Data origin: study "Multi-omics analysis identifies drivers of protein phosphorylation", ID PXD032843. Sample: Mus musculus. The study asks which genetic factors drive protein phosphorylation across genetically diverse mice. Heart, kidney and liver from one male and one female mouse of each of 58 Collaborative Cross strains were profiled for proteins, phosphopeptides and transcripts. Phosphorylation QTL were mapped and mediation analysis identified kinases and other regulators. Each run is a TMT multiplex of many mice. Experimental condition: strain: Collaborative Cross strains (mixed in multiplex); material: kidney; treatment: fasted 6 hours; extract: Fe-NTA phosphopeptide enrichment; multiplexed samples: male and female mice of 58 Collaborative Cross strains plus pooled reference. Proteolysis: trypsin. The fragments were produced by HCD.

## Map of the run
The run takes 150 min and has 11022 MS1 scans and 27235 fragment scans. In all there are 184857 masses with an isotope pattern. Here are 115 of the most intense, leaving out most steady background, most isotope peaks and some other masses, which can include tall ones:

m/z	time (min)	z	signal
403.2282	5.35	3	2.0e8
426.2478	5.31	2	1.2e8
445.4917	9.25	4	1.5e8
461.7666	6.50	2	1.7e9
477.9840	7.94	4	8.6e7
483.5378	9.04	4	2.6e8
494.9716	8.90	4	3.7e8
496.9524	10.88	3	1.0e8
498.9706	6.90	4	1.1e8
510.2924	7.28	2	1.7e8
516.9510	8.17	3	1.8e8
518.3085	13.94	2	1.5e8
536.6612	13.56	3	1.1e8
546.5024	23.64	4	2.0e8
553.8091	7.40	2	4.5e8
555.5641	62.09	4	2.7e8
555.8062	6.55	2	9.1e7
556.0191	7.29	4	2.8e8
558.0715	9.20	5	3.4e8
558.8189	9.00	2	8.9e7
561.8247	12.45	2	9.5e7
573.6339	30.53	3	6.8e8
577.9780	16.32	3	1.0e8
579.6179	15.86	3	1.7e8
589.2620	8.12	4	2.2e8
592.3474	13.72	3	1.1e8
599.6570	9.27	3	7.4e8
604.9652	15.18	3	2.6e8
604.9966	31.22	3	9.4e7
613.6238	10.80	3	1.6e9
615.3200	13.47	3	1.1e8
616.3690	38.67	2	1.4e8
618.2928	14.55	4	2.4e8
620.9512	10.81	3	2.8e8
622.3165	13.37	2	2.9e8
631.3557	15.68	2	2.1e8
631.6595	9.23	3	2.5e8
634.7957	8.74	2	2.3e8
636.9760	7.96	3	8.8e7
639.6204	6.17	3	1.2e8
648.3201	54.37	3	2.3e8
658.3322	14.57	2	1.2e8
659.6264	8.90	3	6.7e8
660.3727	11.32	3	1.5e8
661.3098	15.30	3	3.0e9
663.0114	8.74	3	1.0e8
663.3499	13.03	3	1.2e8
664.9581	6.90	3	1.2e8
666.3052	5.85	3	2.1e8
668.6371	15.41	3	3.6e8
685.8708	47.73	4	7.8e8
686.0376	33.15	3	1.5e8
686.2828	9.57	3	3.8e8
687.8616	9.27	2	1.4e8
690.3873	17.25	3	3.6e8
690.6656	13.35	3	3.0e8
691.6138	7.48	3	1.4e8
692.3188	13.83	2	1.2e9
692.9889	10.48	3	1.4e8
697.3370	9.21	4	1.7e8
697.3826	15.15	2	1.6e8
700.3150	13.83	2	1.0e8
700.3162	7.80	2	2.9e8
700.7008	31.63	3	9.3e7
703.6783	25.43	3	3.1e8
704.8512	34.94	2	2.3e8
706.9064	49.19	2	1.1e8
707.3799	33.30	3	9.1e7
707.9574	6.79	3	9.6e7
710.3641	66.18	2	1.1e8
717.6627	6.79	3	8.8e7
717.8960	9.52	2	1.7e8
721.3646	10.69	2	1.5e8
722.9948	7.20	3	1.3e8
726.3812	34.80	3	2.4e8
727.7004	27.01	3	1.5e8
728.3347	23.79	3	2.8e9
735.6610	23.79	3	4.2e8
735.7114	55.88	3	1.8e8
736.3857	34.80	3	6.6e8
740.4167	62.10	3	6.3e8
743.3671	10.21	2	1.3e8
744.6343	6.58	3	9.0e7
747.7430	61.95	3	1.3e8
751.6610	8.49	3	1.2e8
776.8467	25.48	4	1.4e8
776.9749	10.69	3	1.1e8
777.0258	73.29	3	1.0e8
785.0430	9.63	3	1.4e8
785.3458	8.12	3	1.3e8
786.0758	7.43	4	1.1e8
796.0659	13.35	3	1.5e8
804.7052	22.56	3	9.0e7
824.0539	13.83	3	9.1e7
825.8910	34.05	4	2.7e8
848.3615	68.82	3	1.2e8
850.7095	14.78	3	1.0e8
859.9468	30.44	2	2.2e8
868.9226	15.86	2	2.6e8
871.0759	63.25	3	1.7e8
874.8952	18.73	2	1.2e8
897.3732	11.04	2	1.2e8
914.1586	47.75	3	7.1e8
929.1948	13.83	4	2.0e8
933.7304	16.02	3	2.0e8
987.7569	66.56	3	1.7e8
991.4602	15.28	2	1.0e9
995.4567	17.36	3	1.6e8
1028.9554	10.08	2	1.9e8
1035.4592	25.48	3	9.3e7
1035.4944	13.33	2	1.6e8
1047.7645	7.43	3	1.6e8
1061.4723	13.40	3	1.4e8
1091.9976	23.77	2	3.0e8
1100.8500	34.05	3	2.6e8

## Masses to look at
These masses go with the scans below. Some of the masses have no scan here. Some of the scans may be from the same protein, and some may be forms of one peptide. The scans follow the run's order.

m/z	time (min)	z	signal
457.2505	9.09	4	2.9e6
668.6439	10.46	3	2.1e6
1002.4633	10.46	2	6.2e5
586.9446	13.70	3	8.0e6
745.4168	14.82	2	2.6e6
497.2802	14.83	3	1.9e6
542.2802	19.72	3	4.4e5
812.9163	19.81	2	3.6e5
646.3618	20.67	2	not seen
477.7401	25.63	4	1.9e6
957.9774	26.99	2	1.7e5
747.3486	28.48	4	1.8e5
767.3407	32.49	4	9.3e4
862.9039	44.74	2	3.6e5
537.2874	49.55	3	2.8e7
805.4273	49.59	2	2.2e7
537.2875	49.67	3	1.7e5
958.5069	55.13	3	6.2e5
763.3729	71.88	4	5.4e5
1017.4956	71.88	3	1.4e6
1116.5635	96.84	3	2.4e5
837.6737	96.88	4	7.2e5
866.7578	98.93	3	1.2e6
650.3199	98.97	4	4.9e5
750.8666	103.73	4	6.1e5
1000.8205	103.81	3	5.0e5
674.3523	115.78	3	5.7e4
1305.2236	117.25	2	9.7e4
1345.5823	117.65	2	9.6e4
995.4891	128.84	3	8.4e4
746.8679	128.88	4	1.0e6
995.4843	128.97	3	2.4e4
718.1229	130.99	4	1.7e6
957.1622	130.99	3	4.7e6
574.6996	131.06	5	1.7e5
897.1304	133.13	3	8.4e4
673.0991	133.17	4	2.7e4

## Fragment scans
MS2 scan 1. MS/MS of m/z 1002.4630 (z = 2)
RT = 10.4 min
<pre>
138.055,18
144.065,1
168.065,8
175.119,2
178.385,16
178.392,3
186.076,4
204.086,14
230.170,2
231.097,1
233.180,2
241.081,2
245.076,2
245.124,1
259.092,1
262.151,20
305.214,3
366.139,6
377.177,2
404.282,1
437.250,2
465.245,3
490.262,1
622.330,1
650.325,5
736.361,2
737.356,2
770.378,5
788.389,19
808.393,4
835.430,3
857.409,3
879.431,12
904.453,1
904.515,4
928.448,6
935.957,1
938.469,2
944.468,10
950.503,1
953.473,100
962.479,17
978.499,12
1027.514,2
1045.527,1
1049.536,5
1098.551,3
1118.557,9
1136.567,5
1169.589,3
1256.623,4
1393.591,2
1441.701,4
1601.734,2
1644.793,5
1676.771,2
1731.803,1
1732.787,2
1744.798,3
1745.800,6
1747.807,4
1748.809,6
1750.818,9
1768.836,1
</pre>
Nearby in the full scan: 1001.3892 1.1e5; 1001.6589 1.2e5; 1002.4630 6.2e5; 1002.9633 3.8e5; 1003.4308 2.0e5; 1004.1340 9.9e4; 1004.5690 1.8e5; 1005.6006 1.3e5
Plausible peptides: {"[TMTpro]-C[Carbamidomethyl]GQSAAVAS[Phospho]PGGSIDSR": "highly likely", "[TMTpro]-C[Carbamidomethyl]GQSAAVASPGGS[Phospho]IDSR": "less likely"}
From: Filamin-A (Flna, Q8BTM8)
Ion assignments (best match):
y1	175.119
y2-NH3	245.124
y2	262.151
cleaved tag	305.214
y3	377.177
a1	437.250
b1	465.245
y4	490.262
a3	622.330
b3	650.325
b4	737.356
y8-H2O	770.378
y8	788.389
b5	808.393
y9-H3PO4	857.409
b6	879.431
y10-H3PO4	928.448
a7	950.503
prec-H3PO4^2+	953.473
b7	978.499
y11-H3PO4	1027.514
b8	1049.536
y12-H3PO4	1098.551
b9-H3PO4	1118.557
y13-H3PO4	1169.589
y14-H3PO4	1256.623
y16-H3PO4	1441.701
b15-H3PO4	1644.793

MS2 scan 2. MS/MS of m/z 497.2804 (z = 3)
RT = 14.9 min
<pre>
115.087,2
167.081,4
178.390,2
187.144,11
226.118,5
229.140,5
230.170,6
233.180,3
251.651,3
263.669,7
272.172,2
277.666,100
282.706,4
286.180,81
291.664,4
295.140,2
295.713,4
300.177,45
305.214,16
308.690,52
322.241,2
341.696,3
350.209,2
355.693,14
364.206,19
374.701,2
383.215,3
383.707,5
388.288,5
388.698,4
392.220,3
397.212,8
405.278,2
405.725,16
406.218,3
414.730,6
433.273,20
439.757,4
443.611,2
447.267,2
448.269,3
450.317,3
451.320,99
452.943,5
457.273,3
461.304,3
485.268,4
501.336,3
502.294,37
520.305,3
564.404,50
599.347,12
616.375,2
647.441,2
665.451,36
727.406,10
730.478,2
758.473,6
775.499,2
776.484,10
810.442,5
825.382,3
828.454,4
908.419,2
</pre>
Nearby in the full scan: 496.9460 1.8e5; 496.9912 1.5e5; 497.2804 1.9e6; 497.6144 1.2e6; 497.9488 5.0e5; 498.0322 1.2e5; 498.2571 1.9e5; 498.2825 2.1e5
Plausible peptides: {"[TMTpro]-QS[Phospho]PQTLK[TMTpro]": "almost certain"}
From: Serine/threonine-protein kinase VRK3 (Vrk3, Q8K3G5)
Ion assignments:
y2^2+	282.706
cleaved tag	305.214
a1	405.278
b1	433.273
y1	451.320
b2-H3PO4	502.294
y2	564.404
b3-H3PO4	599.347
y3-H2O	647.441
y3	665.451
b4-H3PO4	727.406
y4-H2O	775.499
y4-NH3	776.484
b4	825.382
b5-H3PO4	828.454
b5-H2O	908.419

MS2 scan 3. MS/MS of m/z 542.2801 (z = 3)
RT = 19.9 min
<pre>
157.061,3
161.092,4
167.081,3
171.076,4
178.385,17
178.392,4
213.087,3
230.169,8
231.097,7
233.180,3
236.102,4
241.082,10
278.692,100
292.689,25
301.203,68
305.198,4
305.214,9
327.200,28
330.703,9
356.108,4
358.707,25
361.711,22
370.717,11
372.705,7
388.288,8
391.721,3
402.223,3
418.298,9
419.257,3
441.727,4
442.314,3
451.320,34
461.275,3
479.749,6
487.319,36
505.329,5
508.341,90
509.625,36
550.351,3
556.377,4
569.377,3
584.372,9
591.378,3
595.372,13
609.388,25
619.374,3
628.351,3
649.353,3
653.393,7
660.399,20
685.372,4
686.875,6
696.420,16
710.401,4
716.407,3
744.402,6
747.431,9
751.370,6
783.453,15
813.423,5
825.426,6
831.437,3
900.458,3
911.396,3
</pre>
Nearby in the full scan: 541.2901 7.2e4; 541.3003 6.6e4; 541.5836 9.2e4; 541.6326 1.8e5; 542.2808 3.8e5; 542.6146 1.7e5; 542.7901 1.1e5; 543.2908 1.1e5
Plausible peptides: {"[TMTpro]-LS[Phospho]PC[Carbamidomethyl]SSTGK[TMTpro]": "almost certain"}
From: CRK SH3-binding GNRP (Rapgef1, Q3UHC1)
Ion assignments:
y3^2+	305.198
cleaved tag	305.214
b1	418.298
y1	451.320
b2-H3PO4	487.319
y2	508.341
prec-H3PO4^3+	509.625
b3-H3PO4	584.372
y3-H2O	591.378
y3	609.388
y4	696.420
b4-H3PO4	744.402
y5	783.453
b5-H3PO4	831.437
b5-H2O	911.396

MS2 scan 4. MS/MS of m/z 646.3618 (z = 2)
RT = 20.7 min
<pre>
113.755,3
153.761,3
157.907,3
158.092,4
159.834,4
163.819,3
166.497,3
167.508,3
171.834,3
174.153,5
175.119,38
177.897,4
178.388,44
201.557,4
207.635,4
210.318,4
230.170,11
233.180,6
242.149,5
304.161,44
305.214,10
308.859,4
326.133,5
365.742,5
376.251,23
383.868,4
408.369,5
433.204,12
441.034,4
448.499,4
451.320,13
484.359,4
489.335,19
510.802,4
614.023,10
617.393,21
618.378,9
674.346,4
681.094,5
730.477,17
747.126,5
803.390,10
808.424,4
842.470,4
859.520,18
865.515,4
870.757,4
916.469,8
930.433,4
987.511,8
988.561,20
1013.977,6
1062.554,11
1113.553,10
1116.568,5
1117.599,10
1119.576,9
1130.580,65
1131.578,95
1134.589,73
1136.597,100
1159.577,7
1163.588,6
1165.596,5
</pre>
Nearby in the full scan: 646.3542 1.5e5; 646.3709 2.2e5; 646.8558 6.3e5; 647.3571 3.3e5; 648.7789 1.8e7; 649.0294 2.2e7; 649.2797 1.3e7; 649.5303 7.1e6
Plausible peptides: {"[TMTpro]-ALQLEEER": "highly likely"}
From: Ezrin (Ezr, P26040)
Ion assignments:
y1-NH3	158.092
y1	175.119
y2	304.161
cleaved tag	305.214
b1	376.251
y3	433.204
b2	489.335
b3	617.393
b4	730.477
y6	803.390
b5	859.520
y7	916.469
b6	988.561
b7	1117.599

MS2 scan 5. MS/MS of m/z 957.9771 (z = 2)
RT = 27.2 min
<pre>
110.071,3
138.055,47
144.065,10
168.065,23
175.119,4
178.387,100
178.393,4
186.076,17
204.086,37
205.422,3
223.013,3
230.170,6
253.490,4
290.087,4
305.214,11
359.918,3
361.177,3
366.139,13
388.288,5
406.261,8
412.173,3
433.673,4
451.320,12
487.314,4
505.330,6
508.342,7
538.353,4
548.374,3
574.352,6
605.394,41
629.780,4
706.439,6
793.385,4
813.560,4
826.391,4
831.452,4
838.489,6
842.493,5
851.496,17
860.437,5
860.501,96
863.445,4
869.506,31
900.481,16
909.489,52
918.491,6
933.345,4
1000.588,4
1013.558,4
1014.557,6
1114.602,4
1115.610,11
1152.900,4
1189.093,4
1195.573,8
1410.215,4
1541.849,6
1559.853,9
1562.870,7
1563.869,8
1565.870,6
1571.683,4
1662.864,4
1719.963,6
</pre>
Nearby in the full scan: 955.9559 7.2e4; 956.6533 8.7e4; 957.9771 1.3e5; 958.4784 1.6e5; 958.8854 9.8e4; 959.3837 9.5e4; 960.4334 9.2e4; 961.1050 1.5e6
Plausible peptides: {"[TMTpro]-TVS[Phospho]QES[Phospho]LTPGK[TMTpro]": "about even", "[TMTpro]-TVS[Phospho]QESLT[Phospho]PGK[TMTpro]": "less likely"}
From: Nexilin (Nexn, Q7TPW1)
Ion assignments (best match):
cleaved tag	305.214
b1	406.261
y1	451.320
b2-H2O	487.314
b2	505.330
y2	508.342
b3-H3PO4	574.352
y3	605.394
y4	706.439
b5-H3PO4	831.452

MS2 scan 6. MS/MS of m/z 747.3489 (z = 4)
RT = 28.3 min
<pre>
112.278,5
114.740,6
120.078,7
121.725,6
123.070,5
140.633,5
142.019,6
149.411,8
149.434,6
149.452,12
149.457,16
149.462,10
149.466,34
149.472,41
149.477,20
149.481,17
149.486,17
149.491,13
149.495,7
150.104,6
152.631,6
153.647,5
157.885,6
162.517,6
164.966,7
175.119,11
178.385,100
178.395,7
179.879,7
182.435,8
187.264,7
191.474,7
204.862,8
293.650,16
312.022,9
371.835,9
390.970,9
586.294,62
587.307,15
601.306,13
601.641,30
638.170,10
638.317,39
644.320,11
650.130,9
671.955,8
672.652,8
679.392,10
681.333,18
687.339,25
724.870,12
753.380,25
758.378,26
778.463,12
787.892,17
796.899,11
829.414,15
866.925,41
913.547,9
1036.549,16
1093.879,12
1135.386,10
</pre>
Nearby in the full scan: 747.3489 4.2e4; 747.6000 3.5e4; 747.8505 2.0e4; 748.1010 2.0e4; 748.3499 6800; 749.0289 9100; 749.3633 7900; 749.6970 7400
Plausible peptides: {"[TMTpro]-TSSVVEEHFQGSAS[Phospho]PTEAATPAAGDR": "highly likely", "[TMTpro]-TSSVVEEHFQGS[Phospho]ASPTEAATPAAGDR": "less likely"}
From: Zinc finger ZZ-type and EF-hand domain-containing protein 1 (Zzef1, Q5SSH7)
Ion assignments (best match):
F immonium	120.078
y1	175.119
y6^2+	293.650
y6	586.294
b8^2+	587.307
b4	679.392
y7	687.339
b10^2+	724.870
b11^2+	753.380
y8	758.378
b5	778.463
b12-H2O^2+	787.892
b12^2+	796.899
y9	829.414
b14-H3PO4^2+	866.925
b7	1036.549

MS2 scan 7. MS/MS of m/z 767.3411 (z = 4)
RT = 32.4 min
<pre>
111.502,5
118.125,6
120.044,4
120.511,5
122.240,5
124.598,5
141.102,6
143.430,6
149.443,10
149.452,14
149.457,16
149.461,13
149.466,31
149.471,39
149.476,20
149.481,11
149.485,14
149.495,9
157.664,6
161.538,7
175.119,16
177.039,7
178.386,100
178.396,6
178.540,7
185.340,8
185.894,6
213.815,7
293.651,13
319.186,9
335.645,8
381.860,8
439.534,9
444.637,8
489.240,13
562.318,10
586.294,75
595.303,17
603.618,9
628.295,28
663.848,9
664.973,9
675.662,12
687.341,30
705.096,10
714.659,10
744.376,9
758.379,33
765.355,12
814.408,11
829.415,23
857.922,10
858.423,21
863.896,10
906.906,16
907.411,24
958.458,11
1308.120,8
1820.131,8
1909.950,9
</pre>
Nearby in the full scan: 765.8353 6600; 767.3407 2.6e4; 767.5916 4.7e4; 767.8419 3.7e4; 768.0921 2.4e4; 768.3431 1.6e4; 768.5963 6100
Plausible peptides: {"[TMTpro]-TSS[Phospho]VVEEHFQGSAS[Phospho]PTEAATPAAGDR": "less likely", "[TMTpro]-TS[Phospho]SVVEEHFQGSAS[Phospho]PTEAATPAAGDR": "less likely", "[TMTpro]-T[Phospho]SSVVEEHFQGSAS[Phospho]PTEAATPAAGDR": "less likely", "[TMTpro]-TSS[Phospho]VVEEHFQGS[Phospho]ASPTEAATPAAGDR": "less likely"}
From: Zinc finger ZZ-type and EF-hand domain-containing protein 1 (Zzef1, Q5SSH7), if the peptide is right
Ion assignments (best match):
y1	175.119
y6^2+	293.651
y5	489.240
b3-H3PO4	562.318
y6	586.294
y7	687.341
b11-H3PO4^2+	744.376
y8	758.379
y9	829.415
b5	858.423
b14-H3PO4^2+	906.906
b14-H3PO4^2+ isotope	907.411
y10	958.458

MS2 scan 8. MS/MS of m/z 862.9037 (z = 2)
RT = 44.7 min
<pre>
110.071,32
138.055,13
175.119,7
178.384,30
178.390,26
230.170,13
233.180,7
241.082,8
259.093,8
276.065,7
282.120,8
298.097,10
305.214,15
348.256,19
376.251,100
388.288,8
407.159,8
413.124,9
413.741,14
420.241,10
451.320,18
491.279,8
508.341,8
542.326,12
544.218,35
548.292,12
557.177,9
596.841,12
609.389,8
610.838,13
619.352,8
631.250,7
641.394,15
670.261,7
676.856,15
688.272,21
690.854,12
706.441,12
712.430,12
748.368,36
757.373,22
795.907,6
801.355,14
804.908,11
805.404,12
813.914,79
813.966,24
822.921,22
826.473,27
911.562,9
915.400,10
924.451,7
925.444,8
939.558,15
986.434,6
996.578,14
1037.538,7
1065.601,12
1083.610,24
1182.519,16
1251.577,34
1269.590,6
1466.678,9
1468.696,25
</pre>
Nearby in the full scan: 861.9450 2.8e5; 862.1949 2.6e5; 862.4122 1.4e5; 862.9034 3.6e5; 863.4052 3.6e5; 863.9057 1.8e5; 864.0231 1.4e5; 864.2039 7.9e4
Plausible peptides: {"[TMTpro]-APS[Phospho]VANIGSHC[Carbamidomethyl]DL": "almost certain"}
From: Filamin-A (Flna, Q8BTM8)
Ion assignments:
H immonium	110.071
internal C[Carbamidomethyl]D	276.065
internal GSH	282.120
internal HC[Carbamidomethyl]	298.097
cleaved tag	305.214
a1	348.256
b1	376.251
y3	407.159
internal HC[Carbamidomethyl]D	413.124
b3-H3PO4	542.326
y4	544.218
b10-H3PO4^2+	610.838
y5	631.250
b4-H3PO4	641.394
y6-H2O	670.261
y6	688.272
b11-H3PO4^2+	690.854
b5-H3PO4	712.430
b12-H3PO4^2+	748.368
y7	801.355
prec-H3PO4^2+	813.914
b6-H3PO4	826.473
y8	915.400
b6	924.451
b6 isotope	925.444
b7-H3PO4	939.558
y9	986.434
b8-H3PO4	996.578
b7	1037.538
b9-H3PO4	1083.610
y12-H3PO4	1251.577

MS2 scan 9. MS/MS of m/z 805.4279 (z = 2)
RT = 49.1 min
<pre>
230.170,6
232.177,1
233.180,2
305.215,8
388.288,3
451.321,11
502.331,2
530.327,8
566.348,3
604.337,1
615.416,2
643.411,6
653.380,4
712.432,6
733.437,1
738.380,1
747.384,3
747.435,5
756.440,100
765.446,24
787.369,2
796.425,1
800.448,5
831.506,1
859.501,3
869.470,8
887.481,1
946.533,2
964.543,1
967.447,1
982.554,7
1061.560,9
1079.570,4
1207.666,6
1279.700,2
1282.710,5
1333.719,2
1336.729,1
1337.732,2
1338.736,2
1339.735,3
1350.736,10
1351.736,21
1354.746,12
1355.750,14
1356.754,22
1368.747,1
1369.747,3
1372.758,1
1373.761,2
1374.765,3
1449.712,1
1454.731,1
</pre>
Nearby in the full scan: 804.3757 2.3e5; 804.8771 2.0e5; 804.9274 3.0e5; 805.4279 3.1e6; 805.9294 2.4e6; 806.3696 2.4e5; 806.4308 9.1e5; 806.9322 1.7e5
Plausible peptides: {"[TMTpro]-PQLS[Phospho]FSDK[TMTpro]": "almost certain"}
From: Protein kinase C delta type (Prkcd, P28867)
Ion assignments:
cleaved tag	305.215
y1	451.321
a2	502.331
b2	530.327
y2	566.348
a3	615.416
b3	643.411
y3	653.380
b4-H3PO4	712.432
prec-H3PO4^2+	756.440
prec-H2O^2+	796.425
y4	800.448
b5-H3PO4	859.501
y5-H3PO4	869.470
b6-H3PO4	946.533
y5	967.447
y6-H3PO4	982.554
b7-H3PO4	1061.560

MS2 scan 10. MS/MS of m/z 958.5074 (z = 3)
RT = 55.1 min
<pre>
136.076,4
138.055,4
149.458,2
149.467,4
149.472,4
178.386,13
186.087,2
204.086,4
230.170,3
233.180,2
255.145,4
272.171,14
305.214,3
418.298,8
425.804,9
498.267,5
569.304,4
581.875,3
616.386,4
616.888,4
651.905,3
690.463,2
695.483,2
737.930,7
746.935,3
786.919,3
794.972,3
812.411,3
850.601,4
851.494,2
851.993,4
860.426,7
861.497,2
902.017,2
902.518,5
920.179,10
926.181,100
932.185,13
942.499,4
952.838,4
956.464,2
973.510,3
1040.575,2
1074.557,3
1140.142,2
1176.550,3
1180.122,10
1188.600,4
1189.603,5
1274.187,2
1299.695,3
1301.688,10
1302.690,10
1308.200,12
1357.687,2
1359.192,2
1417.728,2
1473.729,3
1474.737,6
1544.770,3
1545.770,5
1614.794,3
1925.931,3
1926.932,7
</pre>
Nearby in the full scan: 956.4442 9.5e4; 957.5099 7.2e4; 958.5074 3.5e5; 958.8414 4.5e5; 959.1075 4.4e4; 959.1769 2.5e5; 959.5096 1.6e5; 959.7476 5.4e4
Plausible peptides: {"[TMTpro]-IK[TMTpro]PSQS[Phospho]AGDINTIYQAPEPR": "highly likely", "[TMTpro]-IK[TMTpro]PS[Phospho]QSAGDINTIYQAPEPR": "less likely"}
From: Mitogen-activated protein kinase kinase kinase 3 (Map3k3, Q61084)
Ion assignments (best match):
Y immonium	136.076
y2-NH3	255.145
y2	272.171
cleaved tag	305.214
b1	418.298
b2^2+	425.804
y4	498.267
y5	569.304
b5^2+	581.875
b6-H3PO4^2+	616.386
b6-H3PO4^2+ isotope	616.888
b7-H3PO4^2+	651.905
b9-H3PO4^2+	737.930
b9^2+	786.919
b2	850.601
b11-H3PO4^2+	851.494
b11-H3PO4^2+ isotope	851.993
y7	860.426
b12-H3PO4^2+	902.017
b12-H3PO4^2+ isotope	902.518
b12-NH3^2+	942.499
prec-NH3^3+	952.838
y8	973.510
y9	1074.557
b16-NH3^2+	1180.122
y10	1188.600
y10 isotope	1189.603
y11	1301.688
y11 isotope	1302.690
y13	1473.729
y13 isotope	1474.737
y14	1544.770
y14 isotope	1545.770
y18-H3PO4	1925.931
y18-H3PO4 isotope	1926.932

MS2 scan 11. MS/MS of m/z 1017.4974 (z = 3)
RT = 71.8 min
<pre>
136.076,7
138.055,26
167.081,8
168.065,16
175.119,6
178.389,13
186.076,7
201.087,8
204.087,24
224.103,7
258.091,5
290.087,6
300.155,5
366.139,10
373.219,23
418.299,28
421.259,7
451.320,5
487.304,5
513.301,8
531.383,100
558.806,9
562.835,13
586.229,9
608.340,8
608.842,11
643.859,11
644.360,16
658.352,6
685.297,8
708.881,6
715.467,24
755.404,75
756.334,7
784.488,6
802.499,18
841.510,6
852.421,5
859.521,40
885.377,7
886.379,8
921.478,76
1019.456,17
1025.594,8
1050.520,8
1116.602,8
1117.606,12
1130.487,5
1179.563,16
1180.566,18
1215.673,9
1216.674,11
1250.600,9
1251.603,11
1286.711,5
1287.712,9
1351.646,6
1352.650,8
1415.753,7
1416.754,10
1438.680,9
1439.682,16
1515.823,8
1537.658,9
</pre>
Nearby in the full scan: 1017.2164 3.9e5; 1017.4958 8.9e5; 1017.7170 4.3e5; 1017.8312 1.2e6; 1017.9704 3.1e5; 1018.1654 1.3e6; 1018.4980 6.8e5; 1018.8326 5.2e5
Plausible peptides: {"[TMTpro]-LLPSSGPC[Carbamidomethyl]VAEVSTAEEPS[Phospho]PPSTPTR": "almost certain"}
From: Zinc finger ZZ-type and EF-hand domain-containing protein 1 (Zzef1, Q5SSH7)
Ion assignments:
y1	175.119
internal AE	201.087
internal PC[Carbamidomethyl]	258.091
internal VAE	300.155
y3	373.219
b1	418.299
b2	531.383
internal PSSGPC[Carbamidomethyl]	586.229
y6	658.352
b4	715.467
y7	755.404
b5-H2O	784.488
b5	802.499
b6-H2O	841.510
b6	859.521
y9-H3PO4	921.478
y9	1019.456
y10-H3PO4	1050.520
b8	1116.602
y10-H2O	1130.487
y11-H3PO4	1179.563
y11-H3PO4 isotope	1180.566
b9	1215.673
b9 isotope	1216.674
y12-H3PO4	1250.600
y12-H3PO4 isotope	1251.603
b10	1286.711
y13-H3PO4	1351.646
y13-H3PO4 isotope	1352.650
b11	1415.753
b11 isotope	1416.754
y14-H3PO4	1438.680

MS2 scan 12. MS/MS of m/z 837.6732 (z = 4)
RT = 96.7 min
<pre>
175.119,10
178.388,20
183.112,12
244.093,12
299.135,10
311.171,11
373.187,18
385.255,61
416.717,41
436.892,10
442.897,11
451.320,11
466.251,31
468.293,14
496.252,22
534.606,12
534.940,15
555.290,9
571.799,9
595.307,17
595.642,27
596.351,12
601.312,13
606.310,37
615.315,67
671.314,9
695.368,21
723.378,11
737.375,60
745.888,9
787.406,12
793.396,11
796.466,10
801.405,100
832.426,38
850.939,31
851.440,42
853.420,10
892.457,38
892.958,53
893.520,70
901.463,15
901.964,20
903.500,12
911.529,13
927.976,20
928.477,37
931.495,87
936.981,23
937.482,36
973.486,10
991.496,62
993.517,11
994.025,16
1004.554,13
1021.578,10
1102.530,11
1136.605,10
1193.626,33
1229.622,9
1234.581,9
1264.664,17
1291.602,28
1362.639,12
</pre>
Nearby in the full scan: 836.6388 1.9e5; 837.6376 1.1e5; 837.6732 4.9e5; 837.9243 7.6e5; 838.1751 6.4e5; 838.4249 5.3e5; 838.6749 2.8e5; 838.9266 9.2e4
Plausible peptides: {"[TMTpro]-FGGEHVPNSPFQVTALAGDQPTVQT[Phospho]PLR": "almost certain"}
From: Filamin-A (Flna, Q8BTM8)
Ion assignments:
y1	175.119
internal DQ	244.093
internal PNS	299.135
internal VPN	311.171
internal PFQ	373.187
y3	385.255
b5^2+	416.717
b6^2+	466.251
y4-H3PO4	468.293
y8^2+	496.252
b8^2+	571.799
y5-H3PO4	596.351
b9-H2O^2+	606.310
b9^2+	615.315
internal PNSPFQ	671.314
b4	695.368
b11^2+	737.375
y6	793.396
y7-H3PO4	796.466
b12^2+	801.405
b5	832.426
b13^2+	850.939
b13^2+ isotope	851.440
b14-H2O^2+	892.457
b14-H2O^2+ isotope	892.958
y8-H3PO4	893.520
b14^2+	901.463
b14^2+ isotope	901.964
a6	903.500
b15-H2O^2+	927.976
b15-H2O^2+ isotope	928.477
b6	931.495
b15^2+	936.981
b15^2+ isotope	937.482
y8-H2O	973.486
y8	991.496
b16^2+	993.517
b16^2+ isotope	994.025
y9-H3PO4	1021.578
y9-NH3	1102.530
y10-H3PO4	1136.605
y11-H3PO4	1193.626
b9	1229.622
y10	1234.581
y12-H3PO4	1264.664
y11	1291.602
y12	1362.639

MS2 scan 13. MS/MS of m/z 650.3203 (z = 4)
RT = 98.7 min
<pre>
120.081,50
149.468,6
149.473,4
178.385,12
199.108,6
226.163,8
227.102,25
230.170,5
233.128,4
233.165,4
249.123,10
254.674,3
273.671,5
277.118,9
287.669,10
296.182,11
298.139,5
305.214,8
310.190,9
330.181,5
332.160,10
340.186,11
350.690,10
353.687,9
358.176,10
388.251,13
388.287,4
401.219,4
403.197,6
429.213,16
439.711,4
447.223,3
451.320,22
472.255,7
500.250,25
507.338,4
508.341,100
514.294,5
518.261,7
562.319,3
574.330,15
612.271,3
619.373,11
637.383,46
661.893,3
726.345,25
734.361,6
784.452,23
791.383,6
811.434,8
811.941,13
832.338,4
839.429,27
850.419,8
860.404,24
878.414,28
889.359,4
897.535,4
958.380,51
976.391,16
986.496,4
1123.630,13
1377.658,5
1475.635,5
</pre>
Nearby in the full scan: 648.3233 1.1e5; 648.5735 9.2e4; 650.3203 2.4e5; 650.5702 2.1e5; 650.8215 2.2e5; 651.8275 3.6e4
Plausible peptides: {"[TMTpro]-T[Phospho]WC[Carbamidomethyl]GSPPYAAPELFEGK[TMTpro]": "almost certain"}
From: Serine/threonine-protein kinase SIK3 (Sik3, Q6P4S6)
Ion assignments:
F immonium	120.081
internal PE-CO	199.108
y1^2+	226.163
internal PE	227.102
internal FE-CO	249.123
y2^2+	254.674
internal FE	277.118
internal APE	298.139
cleaved tag	305.214
y3-H2O^2+	310.190
internal PYA	332.160
internal PEL	340.186
internal PPY	358.176
internal PYAA	403.197
internal PPYA	429.213
internal LFEG	447.223
y1	451.320
internal PPYAA	500.250
y2	508.341
y7^2+	562.319
b2-H3PO4	574.330
y3-H2O	619.373
y3	637.383
b3-H3PO4	734.361
y4	784.452
b4-H3PO4	791.383
y12^2+	811.941
b3	832.338
b5-H3PO4	878.414
b4	889.359
y5	897.535
b5-H2O	958.380
b5	976.391
y7	1123.630
b10-H3PO4	1377.658
b10	1475.635

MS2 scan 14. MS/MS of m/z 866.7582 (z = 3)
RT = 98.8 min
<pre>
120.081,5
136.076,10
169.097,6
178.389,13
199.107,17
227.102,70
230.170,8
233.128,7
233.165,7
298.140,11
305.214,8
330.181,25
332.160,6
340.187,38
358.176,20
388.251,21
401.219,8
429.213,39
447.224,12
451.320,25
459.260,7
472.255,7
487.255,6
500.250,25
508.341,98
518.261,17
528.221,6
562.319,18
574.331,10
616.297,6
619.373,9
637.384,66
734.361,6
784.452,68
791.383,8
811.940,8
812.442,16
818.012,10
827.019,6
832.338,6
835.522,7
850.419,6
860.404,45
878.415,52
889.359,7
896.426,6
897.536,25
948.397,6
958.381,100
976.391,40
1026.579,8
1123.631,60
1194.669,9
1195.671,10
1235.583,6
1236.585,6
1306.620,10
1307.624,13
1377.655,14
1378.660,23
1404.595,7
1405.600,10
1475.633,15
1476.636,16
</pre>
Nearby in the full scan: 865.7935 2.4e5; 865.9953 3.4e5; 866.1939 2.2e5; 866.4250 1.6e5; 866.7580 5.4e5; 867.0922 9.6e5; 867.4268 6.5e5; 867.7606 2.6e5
The same neutral mass as scan 13, in a different charge state and at about the same time. Recurring here: that scan's y1, y2, y3, y4, y5, y7, y7^2+ and y12^2+.
Plausible peptides: {"[TMTpro]-T[Phospho]WC[Carbamidomethyl]GSPPYAAPELFEGK[TMTpro]": "almost certain"}
From: Serine/threonine-protein kinase SIK3 (Sik3, Q6P4S6)
Ion assignments:
F immonium	120.081
Y immonium	136.076
internal AP	169.097
internal PE-CO	199.107
internal PE	227.102
internal APE	298.140
cleaved tag	305.214
internal PYA	332.160
internal PEL	340.187
internal PPY	358.176
internal PPYA	429.213
internal LFEG	447.224
y1	451.320
internal PELF	487.255
internal PPYAA	500.250
y2	508.341
y7^2+	562.319
b2-H3PO4	574.331
internal PELFE	616.297
y3-H2O	619.373
y3	637.384
b3-H3PO4	734.361
y4	784.452
b4-H3PO4	791.383
y12^2+	811.940
y12^2+ isotope	812.442
b3	832.338
b5-H3PO4	878.415
b4	889.359
y5	897.536
a5	948.397
b5-H2O	958.381
b5	976.391
y6	1026.579
y7	1123.631
y8	1194.669
y8 isotope	1195.671
b8-H3PO4	1235.583
b8-H3PO4 isotope	1236.585
b9-H3PO4	1306.620
b9-H3PO4 isotope	1307.624
b10-H3PO4	1377.655
b10-H3PO4 isotope	1378.660
b9	1404.595
b9 isotope	1405.600
b10	1475.633
b10 isotope	1476.636

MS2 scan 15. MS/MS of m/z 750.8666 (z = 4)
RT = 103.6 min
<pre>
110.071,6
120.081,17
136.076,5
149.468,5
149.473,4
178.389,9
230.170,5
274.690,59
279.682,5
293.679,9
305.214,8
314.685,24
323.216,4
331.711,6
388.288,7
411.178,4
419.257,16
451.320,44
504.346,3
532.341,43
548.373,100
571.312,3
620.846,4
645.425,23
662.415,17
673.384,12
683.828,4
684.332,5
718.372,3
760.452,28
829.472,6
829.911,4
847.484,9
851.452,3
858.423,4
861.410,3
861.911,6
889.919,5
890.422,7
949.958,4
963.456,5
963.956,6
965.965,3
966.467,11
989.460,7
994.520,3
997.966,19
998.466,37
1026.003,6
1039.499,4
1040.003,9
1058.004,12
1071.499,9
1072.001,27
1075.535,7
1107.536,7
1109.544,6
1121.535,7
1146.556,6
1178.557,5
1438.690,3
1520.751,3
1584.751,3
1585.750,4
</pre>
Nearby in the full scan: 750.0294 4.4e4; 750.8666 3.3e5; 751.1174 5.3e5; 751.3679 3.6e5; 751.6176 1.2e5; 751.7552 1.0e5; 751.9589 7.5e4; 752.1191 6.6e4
Plausible peptides: {"[TMTpro]-NLIDSM[Oxidation]DQEAFHGFS[Phospho]FVNPK[TMTpro]": "almost certain"}
From: Protein kinase C delta type (Prkcd, P28867)
Ion assignments:
H immonium	110.071
F immonium	120.081
y2^2+	274.690
cleaved tag	305.214
y3^2+	331.711
b1	419.257
y1	451.320
a2	504.346
b2	532.341
y2	548.373
b3	645.425
y3	662.415
b4	760.452
b5-H2O	829.472
b5	847.484
b12^2+	861.410
b12^2+ isotope	861.911
b13^2+	889.919
b13^2+ isotope	890.422
b14^2+	963.456
b14^2+ isotope	963.956
b6	994.520
b15-H3PO4^2+	997.966
b15-H3PO4^2+ isotope	998.466
b16-H3PO4^2+	1071.499
b7	1109.544
b11-CH4SO	1520.751
b11	1584.751
b11 isotope	1585.750

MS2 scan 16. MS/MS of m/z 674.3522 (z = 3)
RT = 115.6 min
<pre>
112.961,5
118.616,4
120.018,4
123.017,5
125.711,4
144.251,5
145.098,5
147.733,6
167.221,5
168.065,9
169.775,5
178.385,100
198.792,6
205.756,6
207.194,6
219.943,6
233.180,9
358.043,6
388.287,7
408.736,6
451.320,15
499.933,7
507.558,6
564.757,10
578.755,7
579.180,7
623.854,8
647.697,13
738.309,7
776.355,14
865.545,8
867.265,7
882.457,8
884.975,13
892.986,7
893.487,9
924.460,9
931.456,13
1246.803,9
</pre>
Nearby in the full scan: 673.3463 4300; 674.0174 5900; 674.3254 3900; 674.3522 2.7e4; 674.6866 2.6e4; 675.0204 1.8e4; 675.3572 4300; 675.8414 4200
Plausible peptides: not identified

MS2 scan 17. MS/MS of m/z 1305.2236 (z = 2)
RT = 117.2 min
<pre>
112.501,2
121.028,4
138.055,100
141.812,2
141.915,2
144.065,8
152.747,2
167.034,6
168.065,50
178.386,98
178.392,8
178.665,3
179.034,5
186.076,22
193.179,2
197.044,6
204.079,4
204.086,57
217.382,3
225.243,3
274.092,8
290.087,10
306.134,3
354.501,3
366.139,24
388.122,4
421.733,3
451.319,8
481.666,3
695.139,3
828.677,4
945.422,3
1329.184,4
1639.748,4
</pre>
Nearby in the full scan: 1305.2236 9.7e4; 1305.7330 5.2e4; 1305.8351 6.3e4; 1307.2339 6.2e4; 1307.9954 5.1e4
Plausible peptides: no confident match

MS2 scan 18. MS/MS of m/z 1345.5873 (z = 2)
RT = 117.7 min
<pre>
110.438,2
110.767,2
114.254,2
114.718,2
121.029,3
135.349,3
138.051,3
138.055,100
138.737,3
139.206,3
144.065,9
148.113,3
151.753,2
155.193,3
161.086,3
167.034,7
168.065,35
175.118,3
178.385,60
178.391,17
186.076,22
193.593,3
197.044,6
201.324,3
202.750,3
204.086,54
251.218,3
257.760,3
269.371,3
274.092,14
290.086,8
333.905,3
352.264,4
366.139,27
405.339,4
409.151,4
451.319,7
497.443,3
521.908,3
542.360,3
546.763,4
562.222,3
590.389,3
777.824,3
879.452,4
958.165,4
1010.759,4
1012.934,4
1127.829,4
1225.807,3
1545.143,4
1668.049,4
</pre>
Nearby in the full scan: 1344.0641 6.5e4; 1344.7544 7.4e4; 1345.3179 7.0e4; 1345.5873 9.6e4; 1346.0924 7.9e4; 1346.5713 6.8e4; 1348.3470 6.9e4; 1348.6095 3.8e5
Plausible peptides: unknown

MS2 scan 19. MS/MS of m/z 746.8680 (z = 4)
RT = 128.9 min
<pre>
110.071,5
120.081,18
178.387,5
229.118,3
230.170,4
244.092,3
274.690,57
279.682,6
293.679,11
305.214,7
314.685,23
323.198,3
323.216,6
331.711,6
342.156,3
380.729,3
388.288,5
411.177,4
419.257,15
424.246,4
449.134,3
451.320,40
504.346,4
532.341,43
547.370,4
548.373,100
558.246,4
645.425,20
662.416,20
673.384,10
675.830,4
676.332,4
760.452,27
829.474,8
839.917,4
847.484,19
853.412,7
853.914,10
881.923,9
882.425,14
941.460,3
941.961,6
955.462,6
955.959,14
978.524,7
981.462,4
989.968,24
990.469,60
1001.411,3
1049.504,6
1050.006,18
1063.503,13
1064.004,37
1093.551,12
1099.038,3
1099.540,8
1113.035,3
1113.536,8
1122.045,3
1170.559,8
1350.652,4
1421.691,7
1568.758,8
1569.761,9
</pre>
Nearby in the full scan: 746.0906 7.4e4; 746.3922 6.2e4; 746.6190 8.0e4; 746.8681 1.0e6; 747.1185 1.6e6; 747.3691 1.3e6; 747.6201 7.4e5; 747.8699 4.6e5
Against scan 15, this peptide measures about 15.99 Da lighter. Shared peaks include that scan's b3, b4, b5, y1, y2, y2^2+, y3 and y3^2+. Shifted by that mass, divided by the ion's charge: that scan's b6 to 978.524, b7 to 1093.551, b11 to 1568.758, b12^2+ to 853.412, b13^2+ to 881.923.
Plausible peptides: {"[TMTpro]-NLIDSMDQEAFHGFS[Phospho]FVNPK[TMTpro]": "almost certain"}
From: Protein kinase C delta type (Prkcd, P28867)
Ion assignments:
H immonium	110.071
F immonium	120.081
internal ID	229.118
internal DQ	244.092
y2^2+	274.690
cleaved tag	305.214
y3-NH3^2+	323.198
y3^2+	331.711
internal FHG	342.156
b1	419.257
internal DSMD	449.134
y1	451.320
a2	504.346
b2	532.341
y2	548.373
b3	645.425
y3	662.416
b4	760.452
b5-H2O	829.474
b5	847.484
b12^2+	853.412
b12^2+ isotope	853.914
b13^2+	881.923
y12^2+	882.425
b14^2+	955.462
b6	978.524
b15-H3PO4^2+	989.968
b16-H3PO4^2+	1063.503
b7	1093.551
b9	1350.652
b10	1421.691
b11	1568.758
b11 isotope	1569.761

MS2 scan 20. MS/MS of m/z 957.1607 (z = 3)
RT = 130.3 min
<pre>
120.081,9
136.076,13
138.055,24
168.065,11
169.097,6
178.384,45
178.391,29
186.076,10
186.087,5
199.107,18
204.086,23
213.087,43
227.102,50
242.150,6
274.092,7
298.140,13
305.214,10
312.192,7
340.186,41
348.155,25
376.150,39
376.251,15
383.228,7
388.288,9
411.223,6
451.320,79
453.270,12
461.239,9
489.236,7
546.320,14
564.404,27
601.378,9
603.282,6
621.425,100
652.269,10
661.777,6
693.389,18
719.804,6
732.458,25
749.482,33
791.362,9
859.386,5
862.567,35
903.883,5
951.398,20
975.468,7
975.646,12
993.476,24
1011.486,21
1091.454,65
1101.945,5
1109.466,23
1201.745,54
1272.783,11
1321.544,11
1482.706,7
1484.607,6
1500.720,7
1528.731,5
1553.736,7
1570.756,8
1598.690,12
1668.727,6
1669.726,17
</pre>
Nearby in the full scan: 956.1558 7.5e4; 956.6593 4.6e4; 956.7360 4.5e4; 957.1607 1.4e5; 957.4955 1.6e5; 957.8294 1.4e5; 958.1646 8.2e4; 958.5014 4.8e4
Plausible peptides: {"[TMTpro]-AS[Phospho]TFC[Carbamidomethyl]GTPDYIAPEILQGLK[TMTpro]": "about even", "[TMTpro]-AST[Phospho]FC[Carbamidomethyl]GTPDYIAPEILQGLK[TMTpro]": "about even"}
From: Protein kinase C delta type (Prkcd, P28867)
Ion assignments (best match):
F immonium	120.081
Y immonium	136.076
internal AP	169.097
internal QG	186.087
internal TP	199.107
internal PD	213.087
internal PE	227.102
internal LQ	242.150
internal APE	298.140
cleaved tag	305.214
internal PEI	340.186
internal PDY	376.150
b1	376.251
internal IAPE	411.223
y1	451.320
internal PEIL	453.270
internal PDYI	489.236
b3-H3PO4	546.320
y2	564.404
y8^2+	601.378
y3	621.425
b4-H3PO4	693.389
y4-NH3	732.458
y4	749.482
b4	791.362
y5	862.567
b5	951.398
y6	975.646
b7-H3PO4	1011.486
b7-H2O	1091.454
b7	1109.466
y8	1201.745
y9	1272.783
b9	1321.544
b10	1484.607
b12-H3PO4	1570.756
b12	1668.727

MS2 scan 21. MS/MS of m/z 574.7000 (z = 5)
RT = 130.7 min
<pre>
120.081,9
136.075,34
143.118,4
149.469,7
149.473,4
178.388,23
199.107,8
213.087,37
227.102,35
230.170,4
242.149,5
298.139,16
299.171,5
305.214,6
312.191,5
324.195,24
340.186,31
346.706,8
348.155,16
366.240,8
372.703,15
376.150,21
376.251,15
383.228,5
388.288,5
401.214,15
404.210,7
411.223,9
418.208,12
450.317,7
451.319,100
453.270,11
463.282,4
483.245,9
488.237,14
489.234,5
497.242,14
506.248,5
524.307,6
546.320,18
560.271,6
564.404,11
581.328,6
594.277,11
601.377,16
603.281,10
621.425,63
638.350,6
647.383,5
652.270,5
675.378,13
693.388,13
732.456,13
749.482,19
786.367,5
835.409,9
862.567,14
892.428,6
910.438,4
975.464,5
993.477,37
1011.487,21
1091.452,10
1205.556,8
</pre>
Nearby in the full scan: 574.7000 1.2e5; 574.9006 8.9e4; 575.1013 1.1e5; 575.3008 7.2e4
Plausible peptides: {"[TMTpro]-AST[Phospho]FC[Carbamidomethyl]GTPDYIAPEILQGLK[TMTpro]": "highly likely", "[TMTpro]-AS[Phospho]TFC[Carbamidomethyl]GTPDYIAPEILQGLK[TMTpro]": "less likely"}
From: Protein kinase C delta type (Prkcd, P28867)
Ion assignments (best match):
F immonium	120.081
Y immonium	136.075
internal TP	199.107
internal PD	213.087
internal PE	227.102
internal LQ	242.149
internal APE	298.139
internal LQG	299.171
cleaved tag	305.214
internal PEI	340.186
internal PDY	376.150
b1	376.251
internal IAPE	411.223
y1	451.319
internal PEIL	453.270
b2	463.282
internal PDYI	489.234
b3-H3PO4	546.320
internal PDYIA	560.271
y2	564.404
internal PEILQ	581.328
y8^2+	601.377
y3	621.425
internal PEILQG	638.350
b4-H3PO4	693.388
y4-NH3	732.456
y4	749.482
y5	862.567
b6-H3PO4	910.438
b7-H3PO4	1011.487
b7-H2O	1091.452

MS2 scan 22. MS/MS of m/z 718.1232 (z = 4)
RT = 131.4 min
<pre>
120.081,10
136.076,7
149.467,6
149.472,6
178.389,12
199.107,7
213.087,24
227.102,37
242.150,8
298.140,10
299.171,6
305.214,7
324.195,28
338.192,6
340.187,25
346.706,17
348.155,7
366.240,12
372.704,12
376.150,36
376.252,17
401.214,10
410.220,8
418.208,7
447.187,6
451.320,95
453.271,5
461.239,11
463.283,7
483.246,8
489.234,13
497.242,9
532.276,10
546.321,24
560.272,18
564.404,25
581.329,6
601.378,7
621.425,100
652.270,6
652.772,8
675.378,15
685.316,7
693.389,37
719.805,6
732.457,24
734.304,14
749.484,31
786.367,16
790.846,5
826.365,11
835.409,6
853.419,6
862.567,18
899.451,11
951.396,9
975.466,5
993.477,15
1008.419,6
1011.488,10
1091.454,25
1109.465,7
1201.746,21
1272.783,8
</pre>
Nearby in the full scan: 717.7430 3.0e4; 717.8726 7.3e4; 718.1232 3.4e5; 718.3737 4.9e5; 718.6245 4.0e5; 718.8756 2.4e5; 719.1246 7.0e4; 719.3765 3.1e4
The same neutral mass as scan 21, at another charge. Shared peaks include scan 21's b1, b2, y1, y2, y3, y4, y5 and y8^2+.
Plausible peptides: {"[TMTpro]-AST[Phospho]FC[Carbamidomethyl]GTPDYIAPEILQGLK[TMTpro]": "highly likely", "[TMTpro]-AS[Phospho]TFC[Carbamidomethyl]GTPDYIAPEILQGLK[TMTpro]": "less likely"}
From: Protein kinase C delta type (Prkcd, P28867)
Ion assignments (best match):
F immonium	120.081
Y immonium	136.076
internal TP	199.107
internal PD	213.087
internal PE	227.102
internal LQ	242.150
internal APE	298.140
internal LQG	299.171
cleaved tag	305.214
internal PEI	340.187
internal PDY	376.150
b1	376.252
y1	451.320
internal PEIL	453.271
b2	463.283
internal PDYI	489.234
b3-H3PO4	546.321
internal PDYIA	560.272
y2	564.404
internal PEILQ	581.329
y8^2+	601.378
y3	621.425
b4-H3PO4	693.389
y4-NH3	732.457
y4	749.484
b5-H3PO4	853.419
y5	862.567
b5	951.396
b6	1008.419
b7-H3PO4	1011.488
b7-H2O	1091.454
b7	1109.465
y8	1201.746
y9	1272.783

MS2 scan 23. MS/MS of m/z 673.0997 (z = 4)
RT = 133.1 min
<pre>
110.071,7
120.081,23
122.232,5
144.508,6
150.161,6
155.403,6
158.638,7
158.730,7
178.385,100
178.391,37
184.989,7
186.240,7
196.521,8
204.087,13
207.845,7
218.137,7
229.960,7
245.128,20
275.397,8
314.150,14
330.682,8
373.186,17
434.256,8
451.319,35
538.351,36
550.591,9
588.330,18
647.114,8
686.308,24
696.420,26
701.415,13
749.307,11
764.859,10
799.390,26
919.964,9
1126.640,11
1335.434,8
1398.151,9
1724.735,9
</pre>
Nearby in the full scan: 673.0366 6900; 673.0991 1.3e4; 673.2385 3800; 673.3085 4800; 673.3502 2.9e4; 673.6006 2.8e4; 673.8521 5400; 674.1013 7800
Plausible peptides: {"[TMTpro]-S[Phospho]VDIFGSTPFQPFSVSASK[TMTpro]": "highly likely"}
From: BMP-2-inducible protein kinase (Bmp2k, Q91Z96)
Ion assignments:
F immonium	120.081
internal PFQ	373.186
y1	451.319
y2	538.351
b3-H3PO4	588.330
b3	686.308
y4	696.420
b4	799.390
y8	1126.640

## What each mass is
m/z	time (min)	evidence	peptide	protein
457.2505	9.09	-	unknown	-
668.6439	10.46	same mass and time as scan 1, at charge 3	[TMTpro]-C[Carbamidomethyl]GQSAAVAS[Phospho]PGGSIDSR (site uncertain)	Flna
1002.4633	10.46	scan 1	[TMTpro]-C[Carbamidomethyl]GQSAAVAS[Phospho]PGGSIDSR (site uncertain)	Flna
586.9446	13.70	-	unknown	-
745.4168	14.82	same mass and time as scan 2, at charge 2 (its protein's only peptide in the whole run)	[TMTpro]-QS[Phospho]PQTLK[TMTpro]	Vrk3 (rests on one peptide)
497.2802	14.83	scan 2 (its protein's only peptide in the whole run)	[TMTpro]-QS[Phospho]PQTLK[TMTpro]	Vrk3 (rests on one peptide)
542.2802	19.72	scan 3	[TMTpro]-LS[Phospho]PC[Carbamidomethyl]SSTGK[TMTpro]	Rapgef1
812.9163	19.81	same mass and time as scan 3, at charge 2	[TMTpro]-LS[Phospho]PC[Carbamidomethyl]SSTGK[TMTpro]	Rapgef1
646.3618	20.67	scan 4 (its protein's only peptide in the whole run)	[TMTpro]-ALQLEEER	Ezr (rests on one peptide)
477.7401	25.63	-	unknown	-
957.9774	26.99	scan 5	[TMTpro]-TVS[Phospho]QES[Phospho]LTPGK[TMTpro] (site uncertain)	Nexn
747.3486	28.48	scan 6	[TMTpro]-TSSVVEEHFQGSAS[Phospho]PTEAATPAAGDR (site uncertain)	Zzef1
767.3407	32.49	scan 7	[TMTpro]-TSS[Phospho]VVEEHFQGSAS[Phospho]PTEAATPAAGDR (only a guess)	Zzef1, if the peptide is right
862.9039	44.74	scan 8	[TMTpro]-APS[Phospho]VANIGSHC[Carbamidomethyl]DL	Flna
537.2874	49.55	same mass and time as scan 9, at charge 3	[TMTpro]-PQLS[Phospho]FSDK[TMTpro]	Prkcd
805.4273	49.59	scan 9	[TMTpro]-PQLS[Phospho]FSDK[TMTpro]	Prkcd
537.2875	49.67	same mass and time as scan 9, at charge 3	[TMTpro]-PQLS[Phospho]FSDK[TMTpro]	Prkcd
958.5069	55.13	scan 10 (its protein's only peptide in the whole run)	[TMTpro]-IK[TMTpro]PSQS[Phospho]AGDINTIYQAPEPR (site uncertain)	Map3k3 (rests on one peptide)
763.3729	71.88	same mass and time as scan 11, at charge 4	[TMTpro]-LLPSSGPC[Carbamidomethyl]VAEVSTAEEPS[Phospho]PPSTPTR	Zzef1
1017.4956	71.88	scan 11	[TMTpro]-LLPSSGPC[Carbamidomethyl]VAEVSTAEEPS[Phospho]PPSTPTR	Zzef1
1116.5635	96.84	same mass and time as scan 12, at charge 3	[TMTpro]-FGGEHVPNSPFQVTALAGDQPTVQT[Phospho]PLR	Flna
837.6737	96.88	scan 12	[TMTpro]-FGGEHVPNSPFQVTALAGDQPTVQT[Phospho]PLR	Flna
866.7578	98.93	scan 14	[TMTpro]-T[Phospho]WC[Carbamidomethyl]GSPPYAAPELFEGK[TMTpro]	Sik3
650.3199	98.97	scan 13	[TMTpro]-T[Phospho]WC[Carbamidomethyl]GSPPYAAPELFEGK[TMTpro]	Sik3
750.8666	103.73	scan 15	[TMTpro]-NLIDSM[Oxidation]DQEAFHGFS[Phospho]FVNPK[TMTpro]	Prkcd
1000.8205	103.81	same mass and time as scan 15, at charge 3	[TMTpro]-NLIDSM[Oxidation]DQEAFHGFS[Phospho]FVNPK[TMTpro]	Prkcd
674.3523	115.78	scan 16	unknown	-
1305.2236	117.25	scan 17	unknown	-
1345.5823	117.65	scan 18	unknown	-
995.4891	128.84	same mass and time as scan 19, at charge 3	[TMTpro]-NLIDSMDQEAFHGFS[Phospho]FVNPK[TMTpro]	Prkcd
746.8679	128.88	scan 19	[TMTpro]-NLIDSMDQEAFHGFS[Phospho]FVNPK[TMTpro]	Prkcd
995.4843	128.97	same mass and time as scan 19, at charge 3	[TMTpro]-NLIDSMDQEAFHGFS[Phospho]FVNPK[TMTpro]	Prkcd
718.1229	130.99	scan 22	[TMTpro]-AST[Phospho]FC[Carbamidomethyl]GTPDYIAPEILQGLK[TMTpro] (site uncertain)	Prkcd
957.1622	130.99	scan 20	[TMTpro]-AS[Phospho]TFC[Carbamidomethyl]GTPDYIAPEILQGLK[TMTpro] (site uncertain)	Prkcd
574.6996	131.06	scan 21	[TMTpro]-AST[Phospho]FC[Carbamidomethyl]GTPDYIAPEILQGLK[TMTpro] (site uncertain)	Prkcd
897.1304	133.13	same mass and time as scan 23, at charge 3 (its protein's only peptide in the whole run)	[TMTpro]-S[Phospho]VDIFGSTPFQPFSVSASK[TMTpro]	Bmp2k (rests on one peptide)
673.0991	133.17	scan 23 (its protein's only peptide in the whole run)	[TMTpro]-S[Phospho]VDIFGSTPFQPFSVSASK[TMTpro]	Bmp2k (rests on one peptide)

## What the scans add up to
- Scans 1, 8 and 12: 3 peptides of Filamin-A (Flna, Q8BTM8). These scans cover residues 8-24, 1726-1753 and 2150-2162 of its 2647 residues.
- Scans 6 and 11: 2 peptides of Zinc finger ZZ-type and EF-hand domain-containing protein 1 (Zzef1, Q5SSH7). These scans cover residues 1462-1487 and 1497-1522 of its 2924 residues. Scan 7 may belong here too.
- Scans 9, 15, 19, 20, 21 and 22: 3 peptides of Protein kinase C delta type (Prkcd, P28867). These scans cover residues 503-522 and 640-667 of its 674 residues.